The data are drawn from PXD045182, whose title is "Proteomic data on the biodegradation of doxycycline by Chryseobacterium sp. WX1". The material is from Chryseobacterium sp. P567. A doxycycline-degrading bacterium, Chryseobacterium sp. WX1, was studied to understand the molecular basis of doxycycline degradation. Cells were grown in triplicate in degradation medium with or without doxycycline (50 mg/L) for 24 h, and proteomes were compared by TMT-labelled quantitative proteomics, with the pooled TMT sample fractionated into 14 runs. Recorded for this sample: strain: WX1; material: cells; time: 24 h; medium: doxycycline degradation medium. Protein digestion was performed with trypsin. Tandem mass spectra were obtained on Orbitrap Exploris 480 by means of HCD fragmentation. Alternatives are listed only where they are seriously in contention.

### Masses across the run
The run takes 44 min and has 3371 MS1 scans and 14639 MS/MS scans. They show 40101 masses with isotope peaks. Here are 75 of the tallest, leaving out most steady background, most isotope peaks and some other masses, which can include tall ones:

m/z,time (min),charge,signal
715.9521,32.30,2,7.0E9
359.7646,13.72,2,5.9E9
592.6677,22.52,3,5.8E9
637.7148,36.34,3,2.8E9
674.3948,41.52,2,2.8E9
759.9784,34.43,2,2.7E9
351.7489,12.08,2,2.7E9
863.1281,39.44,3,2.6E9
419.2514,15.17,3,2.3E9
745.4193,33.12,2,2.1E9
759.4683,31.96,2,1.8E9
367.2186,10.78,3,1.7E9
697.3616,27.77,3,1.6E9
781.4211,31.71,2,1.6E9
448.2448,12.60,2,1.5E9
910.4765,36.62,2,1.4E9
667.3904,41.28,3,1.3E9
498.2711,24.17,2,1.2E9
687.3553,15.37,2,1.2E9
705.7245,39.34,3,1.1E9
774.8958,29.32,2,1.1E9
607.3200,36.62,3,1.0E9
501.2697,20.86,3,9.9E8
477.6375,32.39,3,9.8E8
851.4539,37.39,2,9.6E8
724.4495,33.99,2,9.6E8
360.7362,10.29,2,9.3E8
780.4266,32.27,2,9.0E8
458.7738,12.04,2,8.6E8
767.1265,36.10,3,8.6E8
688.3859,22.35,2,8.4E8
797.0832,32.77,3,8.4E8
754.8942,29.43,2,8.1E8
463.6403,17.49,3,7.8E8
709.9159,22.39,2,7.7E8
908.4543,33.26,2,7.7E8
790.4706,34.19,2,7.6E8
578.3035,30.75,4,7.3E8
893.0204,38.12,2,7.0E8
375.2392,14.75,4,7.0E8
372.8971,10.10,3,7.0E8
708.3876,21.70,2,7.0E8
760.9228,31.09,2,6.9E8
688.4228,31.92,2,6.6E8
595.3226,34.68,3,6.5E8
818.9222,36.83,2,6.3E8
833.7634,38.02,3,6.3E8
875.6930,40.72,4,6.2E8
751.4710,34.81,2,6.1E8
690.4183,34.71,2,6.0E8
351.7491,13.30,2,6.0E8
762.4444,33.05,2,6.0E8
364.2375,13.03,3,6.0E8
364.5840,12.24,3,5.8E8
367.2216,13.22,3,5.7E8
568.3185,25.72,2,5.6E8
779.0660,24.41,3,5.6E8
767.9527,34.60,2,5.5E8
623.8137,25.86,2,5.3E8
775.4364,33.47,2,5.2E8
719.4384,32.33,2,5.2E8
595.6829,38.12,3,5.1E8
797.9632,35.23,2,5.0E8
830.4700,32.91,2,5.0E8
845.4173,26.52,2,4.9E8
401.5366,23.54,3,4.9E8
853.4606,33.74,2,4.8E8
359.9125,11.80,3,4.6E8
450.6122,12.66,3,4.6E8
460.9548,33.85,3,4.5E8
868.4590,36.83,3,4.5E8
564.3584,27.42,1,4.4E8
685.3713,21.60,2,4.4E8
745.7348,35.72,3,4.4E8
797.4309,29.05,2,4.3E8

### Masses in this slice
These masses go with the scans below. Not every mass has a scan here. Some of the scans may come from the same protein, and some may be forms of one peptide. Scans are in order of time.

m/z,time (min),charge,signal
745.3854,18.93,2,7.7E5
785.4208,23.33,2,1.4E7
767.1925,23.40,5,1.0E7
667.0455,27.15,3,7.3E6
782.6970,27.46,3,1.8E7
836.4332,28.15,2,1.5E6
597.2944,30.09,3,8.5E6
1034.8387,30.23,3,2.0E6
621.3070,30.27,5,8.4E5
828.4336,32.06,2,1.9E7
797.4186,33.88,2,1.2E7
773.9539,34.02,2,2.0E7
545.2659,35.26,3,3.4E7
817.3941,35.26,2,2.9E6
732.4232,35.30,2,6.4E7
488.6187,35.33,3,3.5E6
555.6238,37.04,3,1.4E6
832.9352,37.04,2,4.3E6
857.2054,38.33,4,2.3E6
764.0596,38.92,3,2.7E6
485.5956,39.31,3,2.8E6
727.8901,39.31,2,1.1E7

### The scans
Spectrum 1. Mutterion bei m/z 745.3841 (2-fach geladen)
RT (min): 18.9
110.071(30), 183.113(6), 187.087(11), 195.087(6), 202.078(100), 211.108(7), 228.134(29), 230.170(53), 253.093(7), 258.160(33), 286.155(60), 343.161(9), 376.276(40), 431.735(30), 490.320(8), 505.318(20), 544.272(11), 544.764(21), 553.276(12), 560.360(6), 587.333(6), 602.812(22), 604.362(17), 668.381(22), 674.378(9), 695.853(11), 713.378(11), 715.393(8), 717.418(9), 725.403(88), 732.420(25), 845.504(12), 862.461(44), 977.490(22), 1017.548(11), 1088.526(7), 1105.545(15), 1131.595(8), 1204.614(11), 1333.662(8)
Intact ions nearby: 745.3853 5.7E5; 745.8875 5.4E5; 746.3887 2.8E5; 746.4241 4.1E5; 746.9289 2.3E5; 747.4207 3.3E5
Interpreted peaks: 110.071: imm H, 195.087: int(HG), 228.134: int(VQ), 230.170: intact tag, 253.093: int(DH), 258.160: a2, 286.155: b2, 343.161: int(VQD), 376.276: y1, 431.735: y5++, 505.318: y2, 544.272: y7-H2O++, 544.764: y7-NH3++, 553.276: y7++, 602.812: y8++, 668.381: y3, 695.853: y9++, 725.403: y4, 862.461: y5, 977.490: y6, 1088.526: y7-NH3, 1105.545: y7, 1204.614: y8
What it could be:
#1 VWVQDHGYEK(+229.16)	very high, 99%

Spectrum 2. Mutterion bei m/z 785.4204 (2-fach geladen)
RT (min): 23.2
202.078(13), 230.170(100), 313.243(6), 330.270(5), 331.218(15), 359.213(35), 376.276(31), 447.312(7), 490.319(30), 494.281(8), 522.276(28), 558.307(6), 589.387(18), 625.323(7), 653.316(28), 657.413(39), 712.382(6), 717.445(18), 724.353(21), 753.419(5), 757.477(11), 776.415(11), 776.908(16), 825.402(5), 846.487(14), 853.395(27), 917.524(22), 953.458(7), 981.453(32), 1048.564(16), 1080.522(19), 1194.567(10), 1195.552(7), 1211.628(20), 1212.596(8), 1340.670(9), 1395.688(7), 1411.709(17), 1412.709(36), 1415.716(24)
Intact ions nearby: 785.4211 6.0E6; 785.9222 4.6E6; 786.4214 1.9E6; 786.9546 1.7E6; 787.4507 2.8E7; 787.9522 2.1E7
Interpreted peaks: 230.170: intact tag, 331.218: a1, 359.213: b1, 376.276: y1, 490.319: y2, 494.281: a2, 522.276: b2, 589.387: y3, 625.323: a3, 653.316: b3, 717.445: y4, 724.353: b4, 776.415: p-H2O++, 776.908: p-NH3++, 825.402: a5, 846.487: y5, 853.395: b5, 917.524: y6, 953.458: a6, 981.453: b6, 1048.564: y7, 1080.522: b7, 1194.567: b8, 1211.628: y8
What it could be:
#1 (+229.16)-EYMAEQVNK(+229.16)	very high, 99%

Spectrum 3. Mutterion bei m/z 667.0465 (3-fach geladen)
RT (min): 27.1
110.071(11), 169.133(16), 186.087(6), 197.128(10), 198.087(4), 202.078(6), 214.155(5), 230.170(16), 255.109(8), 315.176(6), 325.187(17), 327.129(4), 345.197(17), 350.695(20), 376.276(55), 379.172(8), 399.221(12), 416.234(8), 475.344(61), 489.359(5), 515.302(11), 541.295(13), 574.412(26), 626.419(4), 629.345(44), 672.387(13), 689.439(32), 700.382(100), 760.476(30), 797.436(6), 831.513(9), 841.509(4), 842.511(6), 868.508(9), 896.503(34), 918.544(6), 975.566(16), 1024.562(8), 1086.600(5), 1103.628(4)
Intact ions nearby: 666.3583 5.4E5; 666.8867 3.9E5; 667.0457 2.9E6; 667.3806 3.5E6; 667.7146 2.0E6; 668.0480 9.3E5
Interpreted peaks: 169.133: int(PV-CO), 186.087: int(NA), 197.128: int(PV), 230.170: intact tag, 325.187: int(PVQ), 345.197: b1, 376.276: y1, 416.234: b2, 475.344: y2, 515.302: b3, 574.412: y3, 629.345: b4, 672.387: a5, 689.439: y4, 700.382: b5, 760.476: y5, 797.436: b6, 831.513: y6, 868.508: a7, 896.503: b7, 918.544: y7, 975.566: y8, 1024.562: b8, 1086.600: y9-NH3, 1103.628: y9
What it could be:
#1 (+229.16)-N(+0.98)AVNAPVQGSAADVVK(+229.16)	very high, 99%

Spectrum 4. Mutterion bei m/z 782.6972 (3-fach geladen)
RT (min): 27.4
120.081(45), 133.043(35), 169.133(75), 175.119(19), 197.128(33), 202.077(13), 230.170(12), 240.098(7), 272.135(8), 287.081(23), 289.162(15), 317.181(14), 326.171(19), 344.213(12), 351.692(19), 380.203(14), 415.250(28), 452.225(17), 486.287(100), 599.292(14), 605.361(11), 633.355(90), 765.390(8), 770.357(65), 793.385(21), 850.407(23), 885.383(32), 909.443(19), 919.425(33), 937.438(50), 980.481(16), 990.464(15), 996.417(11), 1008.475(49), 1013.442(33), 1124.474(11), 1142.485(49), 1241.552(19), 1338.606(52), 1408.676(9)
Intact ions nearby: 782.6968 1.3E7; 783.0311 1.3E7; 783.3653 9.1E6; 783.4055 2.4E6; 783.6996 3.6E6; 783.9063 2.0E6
Interpreted peaks: 120.081: imm F, 133.043: imm C(cam), 169.133: int(PV-CO), 175.119: y1, 197.128: int(PV), 230.170: intact tag, 272.135: y2-NH3, 289.162: y2, 326.171: int(PVE), 344.213: b1, 415.250: b2, 452.225: y3, 486.287: b3, 599.292: y4, 605.361: a4, 633.355: b4, 765.390: a5, 770.357: y6, 793.385: b5, 850.407: b6, 885.383: y7, 909.443: a7, 919.425: b7-H2O, 937.438: b7, 980.481: a8, 990.464: b8-H2O, 996.417: y8-NH3, 1008.475: b8, 1013.442: y8, 1124.474: y9-H2O, 1142.485: y9, 1241.552: y10, 1338.606: y11
What it could be:
#1 (+229.16)-NAAFC(+57.02)GSAPVEQN(+0.98)GNFYNR	very high, 99%

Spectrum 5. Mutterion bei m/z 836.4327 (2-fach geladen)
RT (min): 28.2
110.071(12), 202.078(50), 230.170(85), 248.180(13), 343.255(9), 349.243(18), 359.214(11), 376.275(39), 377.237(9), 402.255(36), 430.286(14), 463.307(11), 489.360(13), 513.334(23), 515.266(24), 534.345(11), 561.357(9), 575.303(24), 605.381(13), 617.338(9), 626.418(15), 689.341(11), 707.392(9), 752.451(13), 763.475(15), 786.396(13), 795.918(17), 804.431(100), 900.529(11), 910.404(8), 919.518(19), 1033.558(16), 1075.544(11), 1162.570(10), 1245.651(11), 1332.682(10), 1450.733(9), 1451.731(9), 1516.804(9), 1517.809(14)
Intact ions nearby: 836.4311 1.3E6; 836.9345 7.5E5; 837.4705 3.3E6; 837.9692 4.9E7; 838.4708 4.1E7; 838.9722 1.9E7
Interpreted peaks: 230.170: intact tag, 349.243: a1, 376.275: y1, 377.237: b1, 561.357: y3, 575.303: b3-CH4SO, 689.341: b4-CH4SO, 786.396: b5-CH4SO, 804.431: p-CH4SO++, 919.518: y6, 1033.558: y7
What it could be:
#1 (+229.16)-FM(+15.99)DNPNFANK(+229.16)	high, 90%

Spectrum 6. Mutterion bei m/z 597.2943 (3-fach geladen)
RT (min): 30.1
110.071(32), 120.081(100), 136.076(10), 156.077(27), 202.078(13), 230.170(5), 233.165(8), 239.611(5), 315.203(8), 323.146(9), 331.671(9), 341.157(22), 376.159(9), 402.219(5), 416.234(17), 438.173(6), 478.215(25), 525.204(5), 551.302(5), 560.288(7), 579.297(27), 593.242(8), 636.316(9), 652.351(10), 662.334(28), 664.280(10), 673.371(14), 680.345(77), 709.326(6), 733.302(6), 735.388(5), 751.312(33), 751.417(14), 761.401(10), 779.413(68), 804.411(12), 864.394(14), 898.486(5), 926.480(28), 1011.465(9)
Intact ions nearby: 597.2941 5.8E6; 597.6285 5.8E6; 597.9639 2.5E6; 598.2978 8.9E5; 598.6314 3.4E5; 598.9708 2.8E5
Interpreted peaks: 110.071: imm H, 120.081: imm F, 136.076: imm Y, 156.077: y1, 230.170: intact tag, 239.611: y5++, 323.146: y4-H2O, 341.157: y4, 376.159: y8++, 416.234: b2, 478.215: y5, 551.302: a3, 579.297: b3, 593.242: y6, 652.351: a4, 662.334: b4-H2O, 664.280: y7, 680.345: b4, 733.302: y8-H2O, 751.312: y8, 751.417: a5, 761.401: b5-H2O, 779.413: b5, 864.394: y9, 898.486: a6, 926.480: b6, 1011.465: y10
What it could be:
#1 (+229.16)-GEYTVFLSADHGGAH	very high, 99%

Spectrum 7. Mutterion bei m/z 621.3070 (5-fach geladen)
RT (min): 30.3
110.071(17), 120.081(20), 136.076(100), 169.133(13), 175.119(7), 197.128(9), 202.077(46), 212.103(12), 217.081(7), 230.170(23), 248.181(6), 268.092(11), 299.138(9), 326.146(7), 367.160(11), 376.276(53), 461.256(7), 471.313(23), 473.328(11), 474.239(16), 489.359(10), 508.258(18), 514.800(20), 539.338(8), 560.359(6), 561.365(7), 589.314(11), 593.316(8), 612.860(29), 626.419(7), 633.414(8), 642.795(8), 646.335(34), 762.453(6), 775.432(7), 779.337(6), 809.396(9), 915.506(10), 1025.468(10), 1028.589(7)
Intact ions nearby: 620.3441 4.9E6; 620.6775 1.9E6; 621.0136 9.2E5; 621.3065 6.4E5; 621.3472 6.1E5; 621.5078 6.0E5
Interpreted peaks: 110.071: imm H, 136.076: imm Y, 169.133: int(PV-CO), 197.128: int(PV), 212.103: int(PN), 217.081: int(SE), 230.170: intact tag, 326.146: int(PNN), 376.276: y1, 461.256: b3, 489.359: y2, 514.800: y7++, 589.314: b4, 612.860: y9++, 626.419: y3, 646.335: b5, 775.432: y12++, 809.396: b6, 915.506: y6, 1025.468: b8, 1028.589: y7
What it could be:
#1 (+229.16)-SSGQGYSEYYSDPNNPVLSSDHLK(+229.16)	very high, 99%

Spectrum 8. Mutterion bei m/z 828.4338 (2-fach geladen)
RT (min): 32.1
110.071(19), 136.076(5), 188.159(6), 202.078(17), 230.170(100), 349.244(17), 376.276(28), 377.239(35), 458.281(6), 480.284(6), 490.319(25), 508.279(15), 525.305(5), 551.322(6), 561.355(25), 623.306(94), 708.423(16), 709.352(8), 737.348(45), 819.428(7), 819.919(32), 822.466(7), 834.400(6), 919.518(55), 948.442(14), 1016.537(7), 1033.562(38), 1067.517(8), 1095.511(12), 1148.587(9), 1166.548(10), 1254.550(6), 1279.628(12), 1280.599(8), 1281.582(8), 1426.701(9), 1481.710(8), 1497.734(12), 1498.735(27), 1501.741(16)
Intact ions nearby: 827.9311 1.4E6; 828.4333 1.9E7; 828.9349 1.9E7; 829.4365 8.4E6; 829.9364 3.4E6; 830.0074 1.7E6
Compared with scan 5, this peptide measures about 16.00 Da lighter. Shared peaks include scan 5's b1, y1, y3, y6 and y7.
Interpreted peaks: 230.170: intact tag, 349.244: a1, 376.276: y1, 377.239: b1, 480.284: a2, 490.319: y2, 508.279: b2, 561.355: y3, 623.306: b3, 708.423: y4, 709.352: a4, 737.348: b4, 819.428: p-H2O++, 819.919: p-NH3++, 822.466: y5, 834.400: b5, 919.518: y6, 948.442: b6, 1016.537: y7-NH3, 1033.562: y7, 1067.517: a7, 1095.511: b7, 1148.587: y8, 1166.548: b8, 1279.628: y9, 1280.599: b9
What it could be:
#1 (+229.16)-FMDNPNFANK(+229.16)	very high, 99%

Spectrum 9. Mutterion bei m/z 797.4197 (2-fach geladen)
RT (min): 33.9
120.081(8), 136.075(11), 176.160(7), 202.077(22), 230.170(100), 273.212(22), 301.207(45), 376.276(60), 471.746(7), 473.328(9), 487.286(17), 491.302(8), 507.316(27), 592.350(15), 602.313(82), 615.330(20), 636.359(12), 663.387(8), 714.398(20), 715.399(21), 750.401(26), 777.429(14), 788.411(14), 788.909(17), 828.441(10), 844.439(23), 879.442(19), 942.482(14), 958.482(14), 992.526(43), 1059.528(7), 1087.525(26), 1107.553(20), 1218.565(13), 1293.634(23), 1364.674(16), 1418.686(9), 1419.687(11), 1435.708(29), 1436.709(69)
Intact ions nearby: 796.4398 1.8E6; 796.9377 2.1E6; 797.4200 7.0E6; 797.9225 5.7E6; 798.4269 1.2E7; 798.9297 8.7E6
Interpreted peaks: 230.170: intact tag, 273.212: a1, 301.207: b1, 376.276: y1, 487.286: b2, 507.316: y2, 602.313: b3, 636.359: y3, 715.399: b4, 750.401: y4, 788.411: p-H2O++, 788.909: p-NH3++, 844.439: b5, 879.442: y5, 958.482: b6, 992.526: y6, 1059.528: a7, 1087.525: b7, 1107.553: y7, 1218.565: b8, 1293.634: y8
What it could be:
#1 (+229.16)-AWDLENEMK(+229.16)	very high, 99%

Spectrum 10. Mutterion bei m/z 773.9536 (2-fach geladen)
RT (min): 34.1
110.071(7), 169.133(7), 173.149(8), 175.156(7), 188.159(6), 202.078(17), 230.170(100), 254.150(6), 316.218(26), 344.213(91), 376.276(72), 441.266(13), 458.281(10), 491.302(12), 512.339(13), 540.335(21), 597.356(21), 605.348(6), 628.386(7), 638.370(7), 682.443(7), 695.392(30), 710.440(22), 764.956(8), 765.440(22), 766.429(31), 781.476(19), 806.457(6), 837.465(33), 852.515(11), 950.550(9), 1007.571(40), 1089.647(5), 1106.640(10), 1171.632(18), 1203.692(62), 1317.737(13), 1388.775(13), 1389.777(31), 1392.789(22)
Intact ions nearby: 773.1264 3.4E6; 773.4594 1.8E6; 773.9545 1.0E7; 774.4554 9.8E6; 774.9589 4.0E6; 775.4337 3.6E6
Interpreted peaks: 230.170: intact tag, 254.150: int(PVG), 316.218: a1, 344.213: b1, 376.276: y1, 441.266: b2, 491.302: y2, 512.339: a3, 540.335: b3, 597.356: b4, 638.370: y3, 682.443: a5, 695.392: y4, 710.440: b5, 765.440: p-NH3++, 766.429: y5, 781.476: b6, 837.465: y6, 852.515: b7, 950.550: y7, 1007.571: y8, 1106.640: y9, 1171.632: b10, 1203.692: y10
What it could be:
#1 (+229.16)-NPVGLAAGFDK(+229.16)	very high, 99%

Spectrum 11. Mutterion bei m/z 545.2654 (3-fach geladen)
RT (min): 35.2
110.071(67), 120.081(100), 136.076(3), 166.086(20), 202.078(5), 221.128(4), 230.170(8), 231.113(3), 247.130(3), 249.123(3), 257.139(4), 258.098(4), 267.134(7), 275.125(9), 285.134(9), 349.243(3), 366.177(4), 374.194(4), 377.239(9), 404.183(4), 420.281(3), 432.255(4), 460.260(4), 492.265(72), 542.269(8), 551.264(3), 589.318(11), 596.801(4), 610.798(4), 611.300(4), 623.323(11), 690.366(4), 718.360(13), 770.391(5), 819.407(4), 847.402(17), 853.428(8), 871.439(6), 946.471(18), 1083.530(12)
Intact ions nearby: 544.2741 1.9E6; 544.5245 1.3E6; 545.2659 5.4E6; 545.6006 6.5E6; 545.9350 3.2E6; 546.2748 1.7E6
Interpreted peaks: 110.071: imm H, 120.081: imm F, 166.086: y1, 230.170: intact tag, 247.130: int(HH-CO), 249.123: y2-H2O, 257.139: int(HF-CO), 267.134: y2, 275.125: int(HH), 285.134: int(HF), 349.243: a1, 366.177: int(EVH), 374.194: int(VHH), 377.239: b1, 492.265: b2, 542.269: b7++, 551.264: y4, 589.318: b3, 610.798: b8++, 611.300: b8++ M+1, 690.366: a4, 718.360: b4, 819.407: a5, 847.402: b5, 946.471: b6, 1083.530: b7
What it could be:
#1 (+229.16)-FDPEEVHHFTF	very high, 99%

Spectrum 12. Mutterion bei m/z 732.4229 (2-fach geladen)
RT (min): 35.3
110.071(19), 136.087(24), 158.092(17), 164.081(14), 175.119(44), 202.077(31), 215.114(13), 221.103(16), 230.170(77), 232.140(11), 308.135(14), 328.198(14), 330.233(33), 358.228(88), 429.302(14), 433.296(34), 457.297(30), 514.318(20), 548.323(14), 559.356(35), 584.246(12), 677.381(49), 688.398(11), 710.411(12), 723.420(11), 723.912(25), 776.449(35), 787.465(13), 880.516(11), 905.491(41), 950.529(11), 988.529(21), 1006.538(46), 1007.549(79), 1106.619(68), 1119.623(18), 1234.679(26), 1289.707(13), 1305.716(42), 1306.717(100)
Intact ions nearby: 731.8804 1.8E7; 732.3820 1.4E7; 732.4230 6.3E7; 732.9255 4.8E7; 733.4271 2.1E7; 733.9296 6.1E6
Interpreted peaks: 158.092: y1-NH3, 175.119: y1, 215.114: y2-NH3, 230.170: intact tag, 232.140: y2, 328.198: y3-NH3, 330.233: a1, 358.228: b1, 429.302: a2, 457.297: b2, 514.318: b3, 559.356: y5, 677.381: b4, 688.398: y6, 723.420: p-H2O++, 723.912: p-NH3++, 776.449: b5, 787.465: y7, 905.491: b6, 950.529: y8, 988.529: b7-H2O, 1006.538: b7, 1007.549: y9, 1106.619: y10, 1119.623: b8
What it could be:
#1 (+229.16)-QVGYVETILGR	very high, 99%

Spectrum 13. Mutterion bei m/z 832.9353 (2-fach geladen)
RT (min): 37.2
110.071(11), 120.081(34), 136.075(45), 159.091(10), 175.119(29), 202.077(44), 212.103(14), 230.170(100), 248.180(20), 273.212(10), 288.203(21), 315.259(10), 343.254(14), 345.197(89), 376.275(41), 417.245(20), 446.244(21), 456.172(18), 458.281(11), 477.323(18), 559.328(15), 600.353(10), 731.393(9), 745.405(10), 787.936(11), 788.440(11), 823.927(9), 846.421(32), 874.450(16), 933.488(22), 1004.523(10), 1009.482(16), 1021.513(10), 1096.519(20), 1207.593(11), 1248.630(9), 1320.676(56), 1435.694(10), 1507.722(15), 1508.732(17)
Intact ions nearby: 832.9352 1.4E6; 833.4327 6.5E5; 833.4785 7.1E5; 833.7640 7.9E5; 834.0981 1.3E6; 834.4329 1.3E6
Interpreted peaks: 159.091: imm W, 175.119: y1, 230.170: intact tag, 288.203: y2, 345.197: b1, 417.245: y3, 458.281: b2, 731.393: b4, 823.927: p-H2O++, 933.488: b6, 1021.513: y9, 1207.593: y10, 1248.630: b9, 1320.676: y11
What it could be:
#1 (+229.16)-N(+0.98)LWSTTVTDELR	very high, 99%

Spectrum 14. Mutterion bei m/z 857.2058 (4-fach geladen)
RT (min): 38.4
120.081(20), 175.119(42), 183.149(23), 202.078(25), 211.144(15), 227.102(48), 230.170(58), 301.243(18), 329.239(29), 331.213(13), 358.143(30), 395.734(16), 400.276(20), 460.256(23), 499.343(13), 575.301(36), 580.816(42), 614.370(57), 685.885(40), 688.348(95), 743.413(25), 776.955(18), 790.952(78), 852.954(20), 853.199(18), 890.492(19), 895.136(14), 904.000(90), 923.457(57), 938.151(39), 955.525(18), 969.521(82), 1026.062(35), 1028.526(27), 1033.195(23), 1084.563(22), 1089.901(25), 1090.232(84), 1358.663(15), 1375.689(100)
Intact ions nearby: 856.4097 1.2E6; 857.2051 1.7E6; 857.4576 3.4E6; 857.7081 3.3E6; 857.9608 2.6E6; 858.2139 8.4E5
Interpreted peaks: 120.081: imm F, 175.119: y1, 183.149: int(PI-CO), 211.144: int(PI), 227.102: int(PE), 230.170: intact tag, 301.243: a1, 329.239: b1, 331.213: y3++, 358.143: int(PEM), 395.734: y4++, 400.276: b2, 460.256: y5++, 499.343: b3, 575.301: y7++, 580.816: b8++, 614.370: b4, 685.885: b10++, 688.348: y9++, 743.413: b5, 790.952: b12++, 852.954: p-NH3++++, 853.199: p-NH3++++ M+1, 895.136: y20+++, 904.000: b14++, 923.457: y13++, 938.151: y21+++, 969.521: b15++, 1026.062: b16++, 1028.526: y15++, 1033.195: y24+++, 1084.563: b24+++, 1358.663: y9-NH3, 1375.689: y9
What it could be:
#1 (+229.16)-VAVDEFNRPIPIPEMIPETEEEK(+229.16)ER	very high, 99%

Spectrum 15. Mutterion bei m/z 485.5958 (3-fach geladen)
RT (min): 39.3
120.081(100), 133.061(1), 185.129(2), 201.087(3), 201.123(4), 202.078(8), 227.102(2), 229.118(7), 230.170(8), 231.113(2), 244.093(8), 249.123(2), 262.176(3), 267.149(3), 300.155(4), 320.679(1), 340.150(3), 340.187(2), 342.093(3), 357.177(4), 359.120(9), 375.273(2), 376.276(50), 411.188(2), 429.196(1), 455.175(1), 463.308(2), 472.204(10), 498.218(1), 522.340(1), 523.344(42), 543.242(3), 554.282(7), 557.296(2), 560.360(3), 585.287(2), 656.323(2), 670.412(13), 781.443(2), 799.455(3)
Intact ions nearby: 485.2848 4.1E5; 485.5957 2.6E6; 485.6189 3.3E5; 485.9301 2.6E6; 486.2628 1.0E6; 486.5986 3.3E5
Interpreted peaks: 120.081: imm F, 185.129: int(LA), 201.087: int(AE), 201.123: a2, 229.118: b2, 230.170: intact tag, 244.093: int(DQ), 262.176: y2++, 300.155: int(DLA), 340.150: b3-NH3, 357.177: b3, 359.120: int(DQD), 376.276: y1, 429.196: int(DLAE), 455.175: b4-NH3, 472.204: b4, 523.344: y2, 557.296: a5, 585.287: b5, 656.323: b6, 670.412: y3, 781.443: y4-H2O, 799.455: y4
What it could be:
#1 LDQDLAEFFK(+229.16)	very high, 99%

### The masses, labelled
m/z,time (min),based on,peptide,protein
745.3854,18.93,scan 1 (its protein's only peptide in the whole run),VWVQDHGYEK(+229.16),Glyoxal reductase (A0A0N0ZTD5) (rests on one peptide)
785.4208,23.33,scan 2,(+229.16)-EYMAEQVNK(+229.16),a variant or close relative of polA
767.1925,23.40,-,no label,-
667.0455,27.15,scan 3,(+229.16)-N(+0.98)AVNAPVQGSAADVVK(+229.16),a variant or close relative of polA
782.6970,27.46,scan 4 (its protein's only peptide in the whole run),(+229.16)-NAAFC(+57.02)GSAPVEQN(+0.98)GNFYNR,Nitrilase family protein (A0A411DPA3) (rests on one peptide)
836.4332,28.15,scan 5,(+229.16)-FM(+15.99)DNPNFANK(+229.16),CocE/NonD family hydrolase (A0A411DJI7)
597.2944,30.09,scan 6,(+229.16)-GEYTVFLSADHGGAH,Alkaline phosphatase family protein (A0A411DJM1)
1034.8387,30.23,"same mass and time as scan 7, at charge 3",(+229.16)-SSGQGYSEYYSDPNNPVLSSDHLK(+229.16),CocE/NonD family hydrolase (A0A411DJI7)
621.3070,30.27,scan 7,(+229.16)-SSGQGYSEYYSDPNNPVLSSDHLK(+229.16),CocE/NonD family hydrolase (A0A411DJI7)
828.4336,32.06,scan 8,(+229.16)-FMDNPNFANK(+229.16),CocE/NonD family hydrolase (A0A411DJI7)
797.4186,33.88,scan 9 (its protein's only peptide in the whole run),(+229.16)-AWDLENEMK(+229.16),ABC transporter ATP-binding protein (A0A411DKQ8) (rests on one peptide)
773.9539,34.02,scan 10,(+229.16)-NPVGLAAGFDK(+229.16),pyrD
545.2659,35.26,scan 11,(+229.16)-FDPEEVHHFTF,pyrD
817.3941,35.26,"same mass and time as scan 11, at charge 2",(+229.16)-FDPEEVHHFTF,pyrD
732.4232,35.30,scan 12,(+229.16)-QVGYVETILGR,polA
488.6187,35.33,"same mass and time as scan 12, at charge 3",(+229.16)-QVGYVETILGR,polA
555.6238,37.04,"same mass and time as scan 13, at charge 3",(+229.16)-N(+0.98)LWSTTVTDELR,Alkaline phosphatase family protein (A0A411DJM1)
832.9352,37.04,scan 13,(+229.16)-N(+0.98)LWSTTVTDELR,Alkaline phosphatase family protein (A0A411DJM1)
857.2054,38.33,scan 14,(+229.16)-VAVDEFNRPIPIPEMIPETEEEK(+229.16)ER,a variant or close relative of Acyl-CoA thioesterase (A0A411DNX0)
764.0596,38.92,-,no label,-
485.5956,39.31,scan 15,LDQDLAEFFK(+229.16),Alkaline phosphatase family protein (A0A411DJM1)
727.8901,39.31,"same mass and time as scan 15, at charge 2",LDQDLAEFFK(+229.16),Alkaline phosphatase family protein (A0A411DJM1)

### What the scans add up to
- Scans 2, 3 and 12: 3 peptides of DNA polymerase I (polA, A0A411DN72, Chryseobacterium indologenes) or of its close relatives.
- Scans 5, 7 and 8: 2 peptides of CocE/NonD family hydrolase (EU348_04825, A0A411DJI7, Chryseobacterium indologenes). These scans cover residues 415-438 and 588-597 of its 619 residues.
- Scans 6, 13 and 15: 3 peptides of Alkaline phosphatase family protein (EU348_04510, A0A411DJM1, Chryseobacterium indologenes). These scans cover residues 138-149, 327-336 and 345-359 of its 548 residues.
- Scans 10 and 11: 2 peptides of Dihydroorotate dehydrogenase (quinone) (pyrD, A0A411DRF6, Chryseobacterium indologenes). These scans cover residues 13-23 and 57-67 of its 345 residues.